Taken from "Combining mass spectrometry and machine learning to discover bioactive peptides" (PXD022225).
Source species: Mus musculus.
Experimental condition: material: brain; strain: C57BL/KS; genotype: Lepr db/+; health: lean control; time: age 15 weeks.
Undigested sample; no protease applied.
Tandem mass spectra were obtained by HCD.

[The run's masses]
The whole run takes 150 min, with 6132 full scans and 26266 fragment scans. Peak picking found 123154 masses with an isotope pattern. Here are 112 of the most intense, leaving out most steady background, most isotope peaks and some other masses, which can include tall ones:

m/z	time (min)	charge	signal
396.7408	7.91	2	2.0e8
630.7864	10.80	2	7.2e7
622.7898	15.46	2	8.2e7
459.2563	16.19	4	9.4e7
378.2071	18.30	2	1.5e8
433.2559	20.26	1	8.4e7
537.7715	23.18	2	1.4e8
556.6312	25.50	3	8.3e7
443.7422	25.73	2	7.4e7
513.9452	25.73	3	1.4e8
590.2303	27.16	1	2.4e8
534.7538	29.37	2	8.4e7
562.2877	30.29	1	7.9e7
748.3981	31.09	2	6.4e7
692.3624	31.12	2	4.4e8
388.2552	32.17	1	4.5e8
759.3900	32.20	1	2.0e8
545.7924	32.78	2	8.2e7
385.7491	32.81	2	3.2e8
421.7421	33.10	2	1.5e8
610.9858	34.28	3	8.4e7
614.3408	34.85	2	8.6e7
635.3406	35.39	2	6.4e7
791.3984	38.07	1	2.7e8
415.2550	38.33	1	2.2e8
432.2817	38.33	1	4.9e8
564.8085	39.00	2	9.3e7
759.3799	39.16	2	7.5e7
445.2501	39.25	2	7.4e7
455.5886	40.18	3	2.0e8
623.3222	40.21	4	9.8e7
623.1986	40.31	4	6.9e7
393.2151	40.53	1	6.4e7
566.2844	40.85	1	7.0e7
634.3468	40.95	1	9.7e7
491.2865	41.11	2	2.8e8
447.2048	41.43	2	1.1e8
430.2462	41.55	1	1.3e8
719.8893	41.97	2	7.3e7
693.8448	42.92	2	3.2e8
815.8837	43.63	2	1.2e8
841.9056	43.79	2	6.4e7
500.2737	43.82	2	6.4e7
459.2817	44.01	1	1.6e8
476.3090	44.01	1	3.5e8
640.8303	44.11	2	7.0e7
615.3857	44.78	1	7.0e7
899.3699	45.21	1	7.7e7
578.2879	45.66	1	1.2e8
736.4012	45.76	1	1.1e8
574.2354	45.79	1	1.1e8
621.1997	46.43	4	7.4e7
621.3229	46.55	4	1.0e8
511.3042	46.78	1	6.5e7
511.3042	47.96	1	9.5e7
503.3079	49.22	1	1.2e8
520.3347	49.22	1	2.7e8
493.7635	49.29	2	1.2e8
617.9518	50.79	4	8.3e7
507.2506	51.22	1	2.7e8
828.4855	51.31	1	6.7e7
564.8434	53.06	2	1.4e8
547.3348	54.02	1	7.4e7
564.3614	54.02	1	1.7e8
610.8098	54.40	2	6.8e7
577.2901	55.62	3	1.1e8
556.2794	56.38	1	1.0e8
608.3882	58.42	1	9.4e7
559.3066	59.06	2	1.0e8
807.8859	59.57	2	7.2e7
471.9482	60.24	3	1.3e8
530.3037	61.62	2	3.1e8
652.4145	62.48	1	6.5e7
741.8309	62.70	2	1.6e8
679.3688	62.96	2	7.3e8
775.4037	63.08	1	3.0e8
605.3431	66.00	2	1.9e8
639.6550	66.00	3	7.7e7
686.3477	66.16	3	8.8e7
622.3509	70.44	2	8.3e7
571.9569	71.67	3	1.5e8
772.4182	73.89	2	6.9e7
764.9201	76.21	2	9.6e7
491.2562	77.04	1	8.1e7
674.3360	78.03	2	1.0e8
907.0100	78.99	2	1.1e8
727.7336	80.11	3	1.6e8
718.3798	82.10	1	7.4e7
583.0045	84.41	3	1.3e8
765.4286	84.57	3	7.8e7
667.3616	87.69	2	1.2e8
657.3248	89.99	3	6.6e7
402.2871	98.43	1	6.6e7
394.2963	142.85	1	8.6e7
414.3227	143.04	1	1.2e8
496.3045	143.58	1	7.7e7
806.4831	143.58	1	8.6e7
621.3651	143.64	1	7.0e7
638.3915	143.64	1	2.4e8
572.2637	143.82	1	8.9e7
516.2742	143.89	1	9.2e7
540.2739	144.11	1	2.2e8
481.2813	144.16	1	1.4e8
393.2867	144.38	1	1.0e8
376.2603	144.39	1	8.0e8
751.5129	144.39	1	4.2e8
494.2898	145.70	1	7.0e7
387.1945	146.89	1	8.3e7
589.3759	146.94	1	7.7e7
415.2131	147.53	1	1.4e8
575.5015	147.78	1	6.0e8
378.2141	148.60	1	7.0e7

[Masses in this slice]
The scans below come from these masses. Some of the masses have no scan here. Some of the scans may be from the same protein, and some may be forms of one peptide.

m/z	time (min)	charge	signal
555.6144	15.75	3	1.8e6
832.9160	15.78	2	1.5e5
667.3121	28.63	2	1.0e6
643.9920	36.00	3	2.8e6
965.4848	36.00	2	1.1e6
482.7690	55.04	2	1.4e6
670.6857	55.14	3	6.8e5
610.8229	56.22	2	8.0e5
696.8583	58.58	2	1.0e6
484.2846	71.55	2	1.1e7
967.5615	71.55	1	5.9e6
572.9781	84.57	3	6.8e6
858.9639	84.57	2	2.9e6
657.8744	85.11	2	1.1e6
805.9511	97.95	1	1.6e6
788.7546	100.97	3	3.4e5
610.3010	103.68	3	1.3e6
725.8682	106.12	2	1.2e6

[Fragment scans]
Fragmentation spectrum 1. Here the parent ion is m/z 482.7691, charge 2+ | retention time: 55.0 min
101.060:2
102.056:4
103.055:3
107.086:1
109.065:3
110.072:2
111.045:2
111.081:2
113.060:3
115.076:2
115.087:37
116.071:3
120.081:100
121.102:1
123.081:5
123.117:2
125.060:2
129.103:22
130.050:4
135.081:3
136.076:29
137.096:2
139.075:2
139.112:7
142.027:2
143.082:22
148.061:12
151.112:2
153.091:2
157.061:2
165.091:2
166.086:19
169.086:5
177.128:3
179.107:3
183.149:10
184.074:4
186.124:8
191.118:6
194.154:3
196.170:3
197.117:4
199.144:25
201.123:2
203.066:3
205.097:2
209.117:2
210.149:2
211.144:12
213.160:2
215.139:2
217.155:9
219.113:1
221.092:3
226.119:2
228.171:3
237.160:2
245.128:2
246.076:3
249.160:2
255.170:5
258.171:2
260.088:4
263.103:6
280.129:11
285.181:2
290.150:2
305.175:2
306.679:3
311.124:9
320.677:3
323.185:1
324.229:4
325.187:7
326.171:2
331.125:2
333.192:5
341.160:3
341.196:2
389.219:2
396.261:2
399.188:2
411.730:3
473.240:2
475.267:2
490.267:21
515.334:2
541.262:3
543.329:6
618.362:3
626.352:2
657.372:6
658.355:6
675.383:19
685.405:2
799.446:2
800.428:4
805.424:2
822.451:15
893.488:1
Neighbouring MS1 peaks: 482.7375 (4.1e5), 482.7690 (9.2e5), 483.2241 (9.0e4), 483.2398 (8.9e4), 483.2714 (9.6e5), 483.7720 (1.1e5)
Candidates, best first:
- AAFGKPINF	99%
Protein: Dihydrolipoyl dehydrogenase, mitochondrial (Dld, O08749)
Labelled peaks:
* 166.086 = y1
* 280.129 = y2
* 490.267 = y4
* 618.362 = y5
* 675.383 = y6
* 822.451 = y7
* 411.730 = y7^2+
* 893.488 = y8
* 143.082 = b2
* 290.150 = b3
* 475.267 = b5
* 685.405 = b7
* 799.446 = b8
* 263.103 = y2-17
* 473.240 = y4-17
* 658.355 = y6-17
* 805.424 = y7-17
* 115.087 = a2
* 183.149 = int. PI-28
* 186.124 = int. GK
* 191.118 = int. AF-28
* 205.097 = int. FG
* 211.144 = int. PI
* 219.113 = int. AF
* 325.187 = int. PIN
* 333.192 = int. FGK
* 396.261 = int. GKPI
* 120.081 = imm(F)

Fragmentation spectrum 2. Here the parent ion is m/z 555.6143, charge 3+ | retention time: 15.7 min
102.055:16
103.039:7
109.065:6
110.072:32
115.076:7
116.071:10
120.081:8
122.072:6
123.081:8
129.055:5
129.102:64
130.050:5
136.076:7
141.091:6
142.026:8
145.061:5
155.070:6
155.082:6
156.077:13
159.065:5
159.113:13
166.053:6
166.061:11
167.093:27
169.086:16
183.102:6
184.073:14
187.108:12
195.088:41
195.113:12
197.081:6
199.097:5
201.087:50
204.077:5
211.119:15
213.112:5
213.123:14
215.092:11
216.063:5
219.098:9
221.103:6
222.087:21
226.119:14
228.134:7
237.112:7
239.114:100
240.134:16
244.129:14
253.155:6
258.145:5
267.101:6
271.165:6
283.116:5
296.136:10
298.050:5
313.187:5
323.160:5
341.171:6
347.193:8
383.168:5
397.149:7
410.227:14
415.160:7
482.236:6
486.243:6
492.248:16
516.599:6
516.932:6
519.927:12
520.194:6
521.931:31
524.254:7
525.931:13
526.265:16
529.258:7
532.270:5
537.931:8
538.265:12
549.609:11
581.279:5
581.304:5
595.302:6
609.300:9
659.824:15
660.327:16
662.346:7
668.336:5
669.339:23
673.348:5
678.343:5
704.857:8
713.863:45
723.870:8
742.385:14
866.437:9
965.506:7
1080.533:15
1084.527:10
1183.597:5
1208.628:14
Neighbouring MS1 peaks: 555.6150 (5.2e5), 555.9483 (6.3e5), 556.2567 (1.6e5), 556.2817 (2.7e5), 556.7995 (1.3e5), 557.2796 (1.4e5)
Candidates, best first:
- THGSVVSTRTYEKEA	99%
Protein: Fatty acid-binding protein, heart (Fabp3, P11404)
Labelled peaks:
* 219.098 = y2
* 347.193 = y3
* 1084.527 = y9
* 1183.597 = y10
* 713.863 = y13^2+
* 521.931 = y14^3+
* 239.114 = b2
* 296.136 = b3
* 383.168 = b4
* 482.236 = b5
* 581.304 = b6
* 668.336 = b7
* 595.302 = b11^2+
* 659.824 = b12^2+
* 723.870 = b13^2+
* 201.087 = y2-18
* 704.857 = y13-18^2+
* 221.103 = b2-18
* 211.119 = a2
* 549.609 = precursor-18^3+
* 226.119 = int. GSV-18
* 244.129 = int. GSV
* 102.055 = imm(E)
* 110.072 = imm(H)
* 136.076 = imm(Y)
* 660.327 = b12^2+ isotope

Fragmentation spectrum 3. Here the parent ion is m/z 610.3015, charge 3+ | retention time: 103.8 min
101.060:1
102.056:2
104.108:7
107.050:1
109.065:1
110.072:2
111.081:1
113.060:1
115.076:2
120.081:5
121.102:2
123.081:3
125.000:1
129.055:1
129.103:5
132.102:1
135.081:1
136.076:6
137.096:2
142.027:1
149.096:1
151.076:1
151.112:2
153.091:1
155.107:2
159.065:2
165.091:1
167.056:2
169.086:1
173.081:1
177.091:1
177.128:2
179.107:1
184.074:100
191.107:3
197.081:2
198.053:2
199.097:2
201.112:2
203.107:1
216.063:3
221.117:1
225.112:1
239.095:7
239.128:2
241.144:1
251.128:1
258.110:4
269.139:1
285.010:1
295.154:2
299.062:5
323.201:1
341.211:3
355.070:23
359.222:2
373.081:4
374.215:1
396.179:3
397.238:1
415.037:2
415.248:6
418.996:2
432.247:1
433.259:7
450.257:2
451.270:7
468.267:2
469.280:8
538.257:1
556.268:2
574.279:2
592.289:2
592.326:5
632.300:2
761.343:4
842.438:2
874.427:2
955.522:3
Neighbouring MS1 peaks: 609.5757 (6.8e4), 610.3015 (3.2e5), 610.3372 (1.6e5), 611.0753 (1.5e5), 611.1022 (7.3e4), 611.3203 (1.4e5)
Candidates, best first: no confident match

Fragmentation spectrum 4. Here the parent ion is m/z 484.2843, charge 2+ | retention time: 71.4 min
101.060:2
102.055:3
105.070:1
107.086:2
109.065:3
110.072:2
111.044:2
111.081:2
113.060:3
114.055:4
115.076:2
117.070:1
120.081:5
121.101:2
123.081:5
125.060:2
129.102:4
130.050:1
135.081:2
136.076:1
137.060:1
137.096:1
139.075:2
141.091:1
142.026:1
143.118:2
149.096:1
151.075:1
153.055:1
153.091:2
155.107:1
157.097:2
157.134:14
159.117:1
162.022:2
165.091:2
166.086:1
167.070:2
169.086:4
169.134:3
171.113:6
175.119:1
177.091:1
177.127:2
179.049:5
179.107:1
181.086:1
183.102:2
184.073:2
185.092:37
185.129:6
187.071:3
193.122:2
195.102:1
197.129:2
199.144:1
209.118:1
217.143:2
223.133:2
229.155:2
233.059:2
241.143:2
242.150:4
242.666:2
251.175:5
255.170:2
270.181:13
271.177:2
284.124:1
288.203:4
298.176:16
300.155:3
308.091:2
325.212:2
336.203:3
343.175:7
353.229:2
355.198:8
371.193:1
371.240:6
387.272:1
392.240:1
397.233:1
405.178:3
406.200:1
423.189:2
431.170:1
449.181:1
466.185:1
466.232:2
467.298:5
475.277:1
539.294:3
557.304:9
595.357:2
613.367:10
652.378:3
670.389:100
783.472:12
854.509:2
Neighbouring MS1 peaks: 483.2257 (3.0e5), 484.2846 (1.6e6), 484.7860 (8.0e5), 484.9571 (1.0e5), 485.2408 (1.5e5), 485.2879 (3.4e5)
Candidates, best first:
- (+42.01)-AALGEPVRL	99%
Protein: Protein lin-7 homolog C (Lin7c, O88952)
Labelled peaks:
* 288.203 = y2
* 387.272 = y3
* 242.666 = y4^2+
* 613.367 = y5
* 670.389 = y6
* 783.472 = y7
* 392.240 = y7^2+
* 854.509 = y8
* 114.055 = b1
* 185.092 = b2
* 298.176 = b3
* 355.198 = b4
* 271.177 = y2-17
* 467.298 = y4-17
* 595.357 = y5-18
* 652.378 = y6-18
* 466.232 = b5-18
* 157.097 = a2
* 270.181 = a3
* 475.277 = precursor-18^2+
* 143.118 = int. LG-28
* 157.134 = int. AL-28
* 169.134 = int. PV-28
* 171.113 = int. LG
* 185.129 = int. AL
* 187.071 = int. GE
* 197.129 = int. PV
* 242.150 = int. ALG
* 284.124 = int. GEP
* 300.155 = int. LGE
* 353.229 = int. PVR
* 371.193 = int. ALGE
* 102.055 = imm(E)

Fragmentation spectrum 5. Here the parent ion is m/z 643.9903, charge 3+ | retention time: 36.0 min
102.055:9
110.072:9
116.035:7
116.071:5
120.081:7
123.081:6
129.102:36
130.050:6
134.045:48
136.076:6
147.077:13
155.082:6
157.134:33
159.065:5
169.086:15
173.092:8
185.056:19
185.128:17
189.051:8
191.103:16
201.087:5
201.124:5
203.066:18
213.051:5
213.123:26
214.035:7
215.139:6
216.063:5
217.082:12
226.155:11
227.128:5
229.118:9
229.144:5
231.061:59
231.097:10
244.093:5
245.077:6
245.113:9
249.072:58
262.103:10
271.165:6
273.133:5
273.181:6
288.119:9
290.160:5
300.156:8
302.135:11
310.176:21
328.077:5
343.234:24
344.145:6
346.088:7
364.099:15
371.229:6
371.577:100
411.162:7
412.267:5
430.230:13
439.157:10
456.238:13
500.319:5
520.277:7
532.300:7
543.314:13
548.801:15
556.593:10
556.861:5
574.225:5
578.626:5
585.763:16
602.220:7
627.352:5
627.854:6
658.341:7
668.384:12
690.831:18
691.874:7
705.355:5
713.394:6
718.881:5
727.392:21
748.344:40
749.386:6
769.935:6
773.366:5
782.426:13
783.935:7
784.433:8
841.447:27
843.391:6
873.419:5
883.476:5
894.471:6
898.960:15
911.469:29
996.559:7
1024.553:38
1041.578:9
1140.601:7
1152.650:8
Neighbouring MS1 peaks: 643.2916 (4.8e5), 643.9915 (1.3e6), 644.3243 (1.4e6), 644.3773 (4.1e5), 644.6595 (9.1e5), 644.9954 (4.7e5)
Candidates, best first:
- ALARQGANEIKTEALDDD	99%
Protein: Homeobox-containing protein 1 (Hmbox1, Q8BJA3)
Labelled peaks:
* 134.045 = y1
* 249.072 = y2
* 364.099 = y3
* 873.419 = y16^2+
* 185.128 = b2
* 412.267 = b4
* 668.384 = b7
* 782.426 = b8
* 911.469 = b9
* 456.238 = b9^2+
* 1024.553 = b10
* 1152.650 = b11
* 627.352 = b12^2+
* 691.874 = b13^2+
* 727.392 = b14^2+
* 783.935 = b15^2+
* 841.447 = b16^2+
* 898.960 = b17^2+
* 116.035 = y1-18
* 231.061 = y2-18
* 346.088 = y3-18
* 718.881 = b14-17^2+
* 157.134 = a2
* 883.476 = a9
* 996.559 = a10
* 300.156 = int. ALD
* 302.135 = int. TEA
* 343.234 = int. IKT
* 344.145 = int. LDD
* 371.229 = int. EIK
* 430.230 = int. KTEA
* 102.055 = imm(E)
* 627.854 = b12^2+ isotope
* 784.433 = b15^2+ isotope

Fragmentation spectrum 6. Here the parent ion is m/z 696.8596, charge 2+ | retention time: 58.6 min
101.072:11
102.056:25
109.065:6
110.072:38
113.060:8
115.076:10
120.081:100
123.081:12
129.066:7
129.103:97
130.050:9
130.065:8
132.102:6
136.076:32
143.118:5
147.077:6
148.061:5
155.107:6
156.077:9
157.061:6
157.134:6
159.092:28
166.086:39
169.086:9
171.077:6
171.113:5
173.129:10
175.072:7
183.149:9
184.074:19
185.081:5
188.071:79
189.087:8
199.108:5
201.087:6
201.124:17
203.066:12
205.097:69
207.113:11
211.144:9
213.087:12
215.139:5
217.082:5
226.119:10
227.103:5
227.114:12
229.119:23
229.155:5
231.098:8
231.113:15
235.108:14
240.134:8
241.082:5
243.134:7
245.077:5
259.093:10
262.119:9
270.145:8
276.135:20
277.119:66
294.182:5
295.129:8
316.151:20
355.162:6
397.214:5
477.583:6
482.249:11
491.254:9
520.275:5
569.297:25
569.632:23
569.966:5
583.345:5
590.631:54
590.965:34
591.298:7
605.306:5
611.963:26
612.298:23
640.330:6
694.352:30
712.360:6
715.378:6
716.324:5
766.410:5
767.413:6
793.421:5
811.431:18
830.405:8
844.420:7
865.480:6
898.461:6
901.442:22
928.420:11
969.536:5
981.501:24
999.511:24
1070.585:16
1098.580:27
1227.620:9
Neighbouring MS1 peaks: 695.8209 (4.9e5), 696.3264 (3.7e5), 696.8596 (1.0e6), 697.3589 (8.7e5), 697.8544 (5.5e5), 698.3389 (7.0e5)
Candidates, best first:
- EEPRTVVSTVEF	99%
Protein: Pannexin-2 (Panx2, Q6IMP4)
Labelled peaks:
* 166.086 = y1
* 295.129 = y2
* 259.093 = b2
* 712.360 = b6
* 811.431 = b7
* 898.461 = b8
* 999.511 = b9
* 1098.580 = b10
* 1227.620 = b11
* 277.119 = y2-18
* 241.082 = b2-18
* 694.352 = b6-18
* 793.421 = b7-18
* 397.214 = b7-18^2+
* 981.501 = b9-18
* 491.254 = b9-18^2+
* 605.306 = b11-18^2+
* 102.056 = a1
* 231.098 = a2
* 1070.585 = a10
* 120.081 = imm(F)

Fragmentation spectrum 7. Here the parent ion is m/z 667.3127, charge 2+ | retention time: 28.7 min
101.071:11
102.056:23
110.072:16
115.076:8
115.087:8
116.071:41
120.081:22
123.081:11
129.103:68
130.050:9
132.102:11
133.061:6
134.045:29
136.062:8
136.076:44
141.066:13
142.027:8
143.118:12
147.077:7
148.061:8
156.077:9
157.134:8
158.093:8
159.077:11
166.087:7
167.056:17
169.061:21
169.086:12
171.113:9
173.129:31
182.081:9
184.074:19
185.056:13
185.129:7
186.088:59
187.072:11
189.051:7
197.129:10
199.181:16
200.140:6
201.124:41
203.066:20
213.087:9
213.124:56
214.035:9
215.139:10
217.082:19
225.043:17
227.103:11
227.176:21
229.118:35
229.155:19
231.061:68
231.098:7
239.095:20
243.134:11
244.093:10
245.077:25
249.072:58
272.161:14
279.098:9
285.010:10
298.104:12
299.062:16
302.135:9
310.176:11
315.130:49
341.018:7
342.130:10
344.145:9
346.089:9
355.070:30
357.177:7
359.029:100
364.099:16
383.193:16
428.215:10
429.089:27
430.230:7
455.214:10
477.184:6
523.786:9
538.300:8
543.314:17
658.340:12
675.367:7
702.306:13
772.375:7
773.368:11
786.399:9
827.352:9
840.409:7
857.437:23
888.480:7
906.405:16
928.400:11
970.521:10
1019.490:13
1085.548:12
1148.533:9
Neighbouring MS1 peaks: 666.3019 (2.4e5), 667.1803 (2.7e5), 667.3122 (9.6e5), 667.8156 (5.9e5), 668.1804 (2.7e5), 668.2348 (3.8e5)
Compared with scan 5, the neutral mass is about 596.34 Da lighter. Recurring here: that scan's y1, y2 and y3. Shifted by that mass: scan 5's b8 to 186.088 (b2 here), b9 to 315.130 (b3 here), b10 to 428.215 (b4 here).
Candidates, best first:
- ANEIKTEALDDD	99%
Protein: Homeobox-containing protein 1 (Hmbox1, Q8BJA3)
Labelled peaks:
* 134.045 = y1
* 249.072 = y2
* 364.099 = y3
* 477.184 = y4
* 906.405 = y8
* 1019.490 = y9
* 1148.533 = y10
* 186.088 = b2
* 315.130 = b3
* 428.215 = b4
* 786.399 = b7
* 857.437 = b8
* 970.521 = b9
* 1085.548 = b10
* 231.061 = y2-18
* 346.089 = y3-18
* 169.061 = b2-17
* 298.104 = b3-17
* 538.300 = b5-18
* 840.409 = b8-17
* 158.093 = a2
* 302.135 = int. TEA
* 344.145 = int. LDD
* 357.177 = int. NEI
* 430.230 = int. KTEA
* 102.056 = imm(E)

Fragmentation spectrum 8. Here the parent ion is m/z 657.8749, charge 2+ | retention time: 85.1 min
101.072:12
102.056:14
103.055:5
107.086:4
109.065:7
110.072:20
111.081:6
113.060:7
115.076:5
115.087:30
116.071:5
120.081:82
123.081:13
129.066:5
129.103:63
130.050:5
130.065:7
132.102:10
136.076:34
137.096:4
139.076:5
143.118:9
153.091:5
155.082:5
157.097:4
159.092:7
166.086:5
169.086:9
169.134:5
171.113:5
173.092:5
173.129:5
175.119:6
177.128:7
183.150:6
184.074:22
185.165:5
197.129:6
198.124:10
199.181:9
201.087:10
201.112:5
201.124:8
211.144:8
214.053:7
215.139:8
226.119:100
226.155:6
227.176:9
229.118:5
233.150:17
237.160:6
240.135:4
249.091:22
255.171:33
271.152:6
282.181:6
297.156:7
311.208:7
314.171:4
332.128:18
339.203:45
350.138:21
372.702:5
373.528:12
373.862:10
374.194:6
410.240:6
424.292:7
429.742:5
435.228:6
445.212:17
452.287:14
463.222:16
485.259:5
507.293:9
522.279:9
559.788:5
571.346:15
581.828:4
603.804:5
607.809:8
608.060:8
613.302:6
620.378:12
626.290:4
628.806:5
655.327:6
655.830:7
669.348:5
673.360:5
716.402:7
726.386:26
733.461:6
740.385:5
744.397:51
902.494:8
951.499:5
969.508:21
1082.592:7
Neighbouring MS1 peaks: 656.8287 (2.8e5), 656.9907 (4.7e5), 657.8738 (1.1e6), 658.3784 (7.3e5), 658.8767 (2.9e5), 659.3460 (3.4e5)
Candidates, best first:
- TM(+15.99)TLPLAPQLIT	99%
Protein: NADH-ubiquinone oxidoreductase chain 2 (mt-Nd2, P03893)
Labelled peaks:
* 233.150 = y2
* 571.346 = y5
* 249.091 = b2
* 350.138 = b3
* 463.222 = b4
* 673.360 = b6
* 744.397 = b7
* 969.508 = b9
* 1082.592 = b10
* 102.056 = y1-18
* 215.139 = y2-18
* 332.128 = b3-18
* 445.212 = b4-18
* 726.386 = b7-18
* 951.499 = b9-18
* 435.228 = a4
* 716.402 = a7
* 282.181 = int. PLA
* 297.156 = int. APQ
* 339.203 = int. PQL
* 410.240 = int. LAPQ
* 452.287 = int. PQLI
* 507.293 = int. PLAPQ
* 620.378 = int. PLAPQL
* 101.072 = imm(Q)

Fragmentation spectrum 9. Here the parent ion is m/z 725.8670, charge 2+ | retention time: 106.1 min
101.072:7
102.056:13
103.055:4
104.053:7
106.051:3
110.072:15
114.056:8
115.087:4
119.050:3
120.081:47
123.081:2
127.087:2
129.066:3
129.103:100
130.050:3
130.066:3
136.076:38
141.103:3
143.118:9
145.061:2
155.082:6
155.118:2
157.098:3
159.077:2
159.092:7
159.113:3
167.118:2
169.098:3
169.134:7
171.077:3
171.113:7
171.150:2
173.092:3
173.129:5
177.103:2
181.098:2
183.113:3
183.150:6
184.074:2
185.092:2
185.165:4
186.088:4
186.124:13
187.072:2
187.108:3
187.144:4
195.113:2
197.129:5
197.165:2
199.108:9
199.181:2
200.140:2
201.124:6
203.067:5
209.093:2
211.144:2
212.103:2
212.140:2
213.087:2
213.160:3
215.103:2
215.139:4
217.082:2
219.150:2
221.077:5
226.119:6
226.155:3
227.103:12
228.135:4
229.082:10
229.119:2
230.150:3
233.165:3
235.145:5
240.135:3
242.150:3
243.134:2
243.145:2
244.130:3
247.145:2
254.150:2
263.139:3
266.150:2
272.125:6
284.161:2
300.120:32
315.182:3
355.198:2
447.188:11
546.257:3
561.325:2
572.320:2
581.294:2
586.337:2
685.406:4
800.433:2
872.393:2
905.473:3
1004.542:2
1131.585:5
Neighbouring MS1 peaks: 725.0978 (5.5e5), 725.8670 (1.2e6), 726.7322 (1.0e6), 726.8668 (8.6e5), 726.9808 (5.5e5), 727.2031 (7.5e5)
Candidates, best first:
- (+42.01)-ADAFVGTWKLVDS	99%
Protein: Fatty acid-binding protein, heart (Fabp3, P11404)
Labelled peaks:
* 106.051 = y1
* 221.077 = y2
* 561.325 = y5
* 905.473 = y8
* 1004.542 = y9
* 114.056 = b1
* 229.082 = b2
* 300.120 = b3
* 447.188 = b4
* 546.257 = b5
* 1131.585 = b10
* 203.067 = y2-18
* 872.393 = b8-18
* 272.125 = a3
* 120.081 = imm(F)
* 159.092 = imm(W)

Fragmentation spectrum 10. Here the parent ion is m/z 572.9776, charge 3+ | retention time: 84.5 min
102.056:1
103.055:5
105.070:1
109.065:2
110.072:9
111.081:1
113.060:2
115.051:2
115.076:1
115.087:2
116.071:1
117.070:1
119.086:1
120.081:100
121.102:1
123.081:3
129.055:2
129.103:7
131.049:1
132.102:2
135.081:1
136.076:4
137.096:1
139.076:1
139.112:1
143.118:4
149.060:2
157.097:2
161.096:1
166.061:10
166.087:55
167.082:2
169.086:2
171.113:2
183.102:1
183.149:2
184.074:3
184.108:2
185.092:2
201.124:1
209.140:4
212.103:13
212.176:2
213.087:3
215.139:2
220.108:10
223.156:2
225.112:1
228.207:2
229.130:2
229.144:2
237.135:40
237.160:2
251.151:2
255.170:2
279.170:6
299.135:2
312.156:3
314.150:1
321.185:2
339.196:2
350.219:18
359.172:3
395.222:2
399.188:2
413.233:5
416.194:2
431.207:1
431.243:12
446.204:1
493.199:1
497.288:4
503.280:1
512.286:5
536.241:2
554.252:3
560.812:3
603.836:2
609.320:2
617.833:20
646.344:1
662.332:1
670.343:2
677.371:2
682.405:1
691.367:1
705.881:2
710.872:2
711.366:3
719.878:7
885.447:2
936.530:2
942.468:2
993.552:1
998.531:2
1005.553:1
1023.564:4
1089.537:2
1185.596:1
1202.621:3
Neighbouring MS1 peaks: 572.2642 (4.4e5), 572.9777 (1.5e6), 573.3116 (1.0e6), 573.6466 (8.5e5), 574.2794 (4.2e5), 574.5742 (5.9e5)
Candidates, best first:
- VHIFKPDVSPNFGLF	99%
Protein: Lysosome membrane protein 2 (Scarb2, O35114)
Labelled peaks:
* 166.087 = y1
* 279.170 = y2
* 237.135 = b2
* 350.219 = b3
* 497.288 = b4
* 936.530 = b8
* 1023.564 = b9
* 512.286 = b9^2+
* 560.812 = b10^2+
* 617.833 = b11^2+
* 691.367 = b12^2+
* 719.878 = b13^2+
* 1202.621 = y11-18
* 1005.553 = b9-18
* 503.280 = b9-18^2+
* 609.320 = b11-17^2+
* 710.872 = b13-18^2+
* 711.366 = b13-17^2+
* 209.140 = a2
* 143.118 = int. GL-28
* 157.097 = int. SP-28
* 167.082 = int. SP-18
* 171.113 = int. GL
* 184.108 = int. PN-28
* 185.092 = int. SP
* 212.103 = int. PN
* 213.087 = int. PD
* 223.156 = int. HI-28
* 251.151 = int. HI
* 299.135 = int. SPN
* 312.156 = int. PDV
* 359.172 = int. PNF
* 399.188 = int. PDVS
* 416.194 = int. PNFG
* 446.204 = int. SPNF
* 110.072 = imm(H)
* 120.081 = imm(F)

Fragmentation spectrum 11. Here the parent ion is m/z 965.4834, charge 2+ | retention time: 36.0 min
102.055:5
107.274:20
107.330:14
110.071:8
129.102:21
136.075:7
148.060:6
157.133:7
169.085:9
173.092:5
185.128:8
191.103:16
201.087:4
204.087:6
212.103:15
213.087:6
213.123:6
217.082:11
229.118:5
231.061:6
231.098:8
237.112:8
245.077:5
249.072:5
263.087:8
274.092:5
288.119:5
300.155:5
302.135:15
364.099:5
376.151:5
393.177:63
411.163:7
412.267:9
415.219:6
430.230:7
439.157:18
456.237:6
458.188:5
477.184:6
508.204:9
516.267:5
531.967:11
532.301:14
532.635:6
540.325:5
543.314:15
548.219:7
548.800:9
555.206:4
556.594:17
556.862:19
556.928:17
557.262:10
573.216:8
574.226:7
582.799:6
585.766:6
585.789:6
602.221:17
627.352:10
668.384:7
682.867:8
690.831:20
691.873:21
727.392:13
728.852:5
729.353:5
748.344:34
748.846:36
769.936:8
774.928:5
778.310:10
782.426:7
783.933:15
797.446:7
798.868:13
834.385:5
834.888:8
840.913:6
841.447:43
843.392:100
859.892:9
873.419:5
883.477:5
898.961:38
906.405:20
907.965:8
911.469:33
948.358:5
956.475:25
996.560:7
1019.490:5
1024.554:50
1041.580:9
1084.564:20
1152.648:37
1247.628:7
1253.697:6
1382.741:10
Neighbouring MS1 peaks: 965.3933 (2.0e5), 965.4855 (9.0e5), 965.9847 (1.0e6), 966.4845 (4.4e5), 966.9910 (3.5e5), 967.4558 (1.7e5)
The same neutral mass as scan 5, in a different charge state and at about the same time. Shared peaks include that scan's b13^2+, b14^2+, b15^2+, b16^2+, b17^2+, y2, y3 and y16^2+.
Candidates, best first:
- ALARQGANEIKTEALDDD	99%
Protein: Homeobox-containing protein 1 (Hmbox1, Q8BJA3)
Labelled peaks:
* 249.072 = y2
* 364.099 = y3
* 477.184 = y4
* 548.219 = y5
* 778.310 = y7
* 906.405 = y8
* 1019.490 = y9
* 873.419 = y16^2+
* 185.128 = b2
* 412.267 = b4
* 540.325 = b5
* 668.384 = b7
* 782.426 = b8
* 911.469 = b9
* 456.237 = b9^2+
* 1024.554 = b10
* 1152.648 = b11
* 1253.697 = b12
* 627.352 = b12^2+
* 1382.741 = b13
* 691.873 = b13^2+
* 727.392 = b14^2+
* 783.933 = b15^2+
* 841.447 = b16^2+
* 898.961 = b17^2+
* 231.061 = y2-18
* 682.867 = b13-18^2+
* 774.928 = b15-18^2+
* 157.133 = a2
* 883.477 = a9
* 996.560 = a10
* 956.475 = precursor-18^2+
* 300.155 = int. ALD
* 302.135 = int. TEA
* 415.219 = int. TEAL
* 430.230 = int. KTEA
* 102.055 = imm(E)

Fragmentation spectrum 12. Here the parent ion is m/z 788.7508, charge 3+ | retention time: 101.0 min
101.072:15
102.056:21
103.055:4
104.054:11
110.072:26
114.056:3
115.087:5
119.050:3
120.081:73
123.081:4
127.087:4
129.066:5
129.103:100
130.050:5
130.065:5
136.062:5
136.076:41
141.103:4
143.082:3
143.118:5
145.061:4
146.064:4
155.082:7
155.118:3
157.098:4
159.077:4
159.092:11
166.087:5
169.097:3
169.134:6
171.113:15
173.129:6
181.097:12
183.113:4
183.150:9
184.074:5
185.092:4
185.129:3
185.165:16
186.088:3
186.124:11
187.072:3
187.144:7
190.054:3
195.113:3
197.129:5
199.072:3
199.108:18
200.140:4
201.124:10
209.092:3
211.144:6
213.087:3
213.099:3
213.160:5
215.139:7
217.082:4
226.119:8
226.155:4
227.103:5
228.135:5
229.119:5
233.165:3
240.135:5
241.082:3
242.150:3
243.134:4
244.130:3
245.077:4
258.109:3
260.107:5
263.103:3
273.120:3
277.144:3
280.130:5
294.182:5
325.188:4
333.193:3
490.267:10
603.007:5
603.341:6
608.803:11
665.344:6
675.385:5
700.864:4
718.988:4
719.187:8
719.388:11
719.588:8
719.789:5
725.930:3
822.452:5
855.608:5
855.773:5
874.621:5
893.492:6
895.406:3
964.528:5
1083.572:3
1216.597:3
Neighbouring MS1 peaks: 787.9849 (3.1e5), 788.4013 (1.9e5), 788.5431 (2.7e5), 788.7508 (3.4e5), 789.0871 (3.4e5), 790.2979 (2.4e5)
Against scan 1, the neutral mass is about 1399.71 Da heavier. Recurring here: that scan's y1, y2, y4, y6, y7 and y8.
Candidates, best first:
- PTLSEAFREANLAAAFGKPINF	90%
Protein: Dihydrolipoyl dehydrogenase, mitochondrial (Dld, O08749)
Labelled peaks:
* 166.087 = y1
* 280.130 = y2
* 490.267 = y4
* 675.385 = y6
* 822.452 = y7
* 893.492 = y8
* 964.528 = y9
* 1083.572 = y20^2+
* 199.108 = b2
* 1216.597 = b11
* 608.803 = b11^2+
* 665.344 = b12^2+
* 700.864 = b13^2+
* 263.103 = y2-17
* 181.097 = b2-18
* 294.182 = b3-18
* 171.113 = a2
* 325.188 = int. PIN
* 333.193 = int. FGK
* 102.056 = imm(E)
* 120.081 = imm(F)

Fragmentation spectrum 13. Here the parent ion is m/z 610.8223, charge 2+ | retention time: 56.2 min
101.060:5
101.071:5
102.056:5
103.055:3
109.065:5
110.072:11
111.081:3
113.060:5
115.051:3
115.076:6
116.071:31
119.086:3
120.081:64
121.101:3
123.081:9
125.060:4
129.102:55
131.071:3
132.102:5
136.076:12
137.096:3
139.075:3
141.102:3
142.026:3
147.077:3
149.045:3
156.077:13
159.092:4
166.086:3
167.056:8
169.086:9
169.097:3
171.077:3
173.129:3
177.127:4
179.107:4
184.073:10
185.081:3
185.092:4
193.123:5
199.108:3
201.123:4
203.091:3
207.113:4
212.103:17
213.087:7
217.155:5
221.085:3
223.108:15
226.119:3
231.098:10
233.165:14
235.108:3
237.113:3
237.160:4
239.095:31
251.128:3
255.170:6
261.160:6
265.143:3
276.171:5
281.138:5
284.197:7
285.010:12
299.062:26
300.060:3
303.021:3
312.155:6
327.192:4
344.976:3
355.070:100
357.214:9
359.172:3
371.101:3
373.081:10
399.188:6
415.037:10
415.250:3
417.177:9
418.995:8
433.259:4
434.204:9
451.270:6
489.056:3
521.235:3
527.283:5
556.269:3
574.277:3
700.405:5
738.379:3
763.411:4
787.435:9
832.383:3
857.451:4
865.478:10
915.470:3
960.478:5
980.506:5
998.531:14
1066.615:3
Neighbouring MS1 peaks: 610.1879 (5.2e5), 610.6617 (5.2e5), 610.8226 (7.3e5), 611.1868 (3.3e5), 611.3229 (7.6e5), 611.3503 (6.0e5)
Candidates, best first:
- IFKPDVSPNFG	99%
Protein: Lysosome membrane protein 2 (Scarb2, O35114)
Labelled peaks:
* 223.108 = y2
* 434.204 = y4
* 521.235 = y5
* 832.383 = y8
* 960.478 = y9
* 261.160 = b2
* 700.405 = b6
* 787.435 = b7
* 998.531 = b9
* 417.177 = y4-17
* 233.165 = a2
* 120.081 = imm(F)

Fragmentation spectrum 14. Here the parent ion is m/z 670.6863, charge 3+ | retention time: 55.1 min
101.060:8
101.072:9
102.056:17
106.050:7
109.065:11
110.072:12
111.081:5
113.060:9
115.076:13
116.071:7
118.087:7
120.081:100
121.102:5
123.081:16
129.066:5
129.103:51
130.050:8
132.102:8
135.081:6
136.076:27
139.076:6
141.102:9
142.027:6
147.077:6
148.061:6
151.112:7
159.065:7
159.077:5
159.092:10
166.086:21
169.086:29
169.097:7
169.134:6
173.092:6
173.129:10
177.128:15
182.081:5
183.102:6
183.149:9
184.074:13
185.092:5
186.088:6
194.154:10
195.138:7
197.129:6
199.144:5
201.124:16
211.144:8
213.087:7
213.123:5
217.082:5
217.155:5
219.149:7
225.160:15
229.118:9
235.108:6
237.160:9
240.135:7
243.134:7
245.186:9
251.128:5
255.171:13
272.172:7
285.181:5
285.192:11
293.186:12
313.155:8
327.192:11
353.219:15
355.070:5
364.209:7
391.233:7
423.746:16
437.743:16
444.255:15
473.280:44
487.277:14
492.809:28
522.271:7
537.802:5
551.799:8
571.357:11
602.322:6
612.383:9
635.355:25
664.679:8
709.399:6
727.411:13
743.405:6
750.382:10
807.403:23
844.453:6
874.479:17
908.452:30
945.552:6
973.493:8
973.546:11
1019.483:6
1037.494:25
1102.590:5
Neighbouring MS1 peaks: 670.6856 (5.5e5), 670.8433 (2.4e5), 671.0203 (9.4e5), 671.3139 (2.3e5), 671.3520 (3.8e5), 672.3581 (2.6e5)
Candidates, best first:
- VRKLDDFVETGDIRTM(+15.99)V	99%
Protein: Lysosome membrane protein 2 (Scarb2, O35114)
Labelled peaks:
* 118.087 = y1
* 522.271 = y4
* 635.355 = y5
* 750.382 = y6
* 807.403 = y7
* 908.452 = y8
* 1037.494 = y9
* 612.383 = b5
* 727.411 = b6
* 364.209 = b6^2+
* 874.479 = b7
* 437.743 = b7^2+
* 973.546 = b8
* 487.277 = b8^2+
* 1102.590 = b9
* 551.799 = b9^2+
* 602.322 = b10^2+
* 201.124 = y2-64
* 571.357 = y5-64
* 743.405 = y7-64
* 844.453 = y8-64
* 973.493 = y9-64
* 1019.483 = y9-18
* 709.399 = b6-18
* 945.552 = a8
* 664.679 = precursor-18^3+
* 102.056 = imm(E)
* 120.081 = imm(F)

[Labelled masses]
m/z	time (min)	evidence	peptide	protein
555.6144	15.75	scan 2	THGSVVSTRTYEKEA	Fabp3
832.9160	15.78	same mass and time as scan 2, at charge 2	THGSVVSTRTYEKEA	Fabp3
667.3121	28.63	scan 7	ANEIKTEALDDD	Hmbox1
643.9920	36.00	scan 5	ALARQGANEIKTEALDDD	Hmbox1
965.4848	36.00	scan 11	ALARQGANEIKTEALDDD	Hmbox1
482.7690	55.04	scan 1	AAFGKPINF	Dld
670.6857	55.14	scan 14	VRKLDDFVETGDIRTM(+15.99)V	Scarb2
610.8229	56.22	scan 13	IFKPDVSPNFG	Scarb2
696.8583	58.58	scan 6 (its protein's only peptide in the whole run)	EEPRTVVSTVEF	Panx2 (rests on one peptide)
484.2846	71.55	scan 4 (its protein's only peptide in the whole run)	(+42.01)-AALGEPVRL	Lin7c (rests on one peptide)
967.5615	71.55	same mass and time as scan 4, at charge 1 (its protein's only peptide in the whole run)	(+42.01)-AALGEPVRL	Lin7c (rests on one peptide)
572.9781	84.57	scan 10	VHIFKPDVSPNFGLF	Scarb2
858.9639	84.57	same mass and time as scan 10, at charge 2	VHIFKPDVSPNFGLF	Scarb2
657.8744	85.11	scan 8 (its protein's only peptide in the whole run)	TM(+15.99)TLPLAPQLIT	mt-Nd2 (rests on one peptide)
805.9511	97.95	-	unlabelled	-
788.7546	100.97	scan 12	PTLSEAFREANLAAAFGKPINF	Dld
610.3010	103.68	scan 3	unlabelled	-
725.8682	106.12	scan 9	(+42.01)-ADAFVGTWKLVDS	Fabp3

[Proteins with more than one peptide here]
- Scans 1 and 12: 2 peptides of Dihydrolipoyl dehydrogenase, mitochondrial (Dld, O08749). These scans cover residues 488-509 of its 509 residues.
- Scans 2 and 9: 2 peptides of Fatty acid-binding protein, heart (Fabp3, P11404). These scans cover residues 2-14 and 119-133 of its 133 residues.
- Scans 5, 7 and 11: 2 peptides of Homeobox-containing protein 1 (Hmbox1, Q8BJA3). These scans cover residues 402-419 of its 419 residues.
- Scans 10, 13 and 14: 3 peptides of Lysosome membrane protein 2 (Scarb2, O35114). These scans cover residues 188-202 and 389-405 of its 478 residues.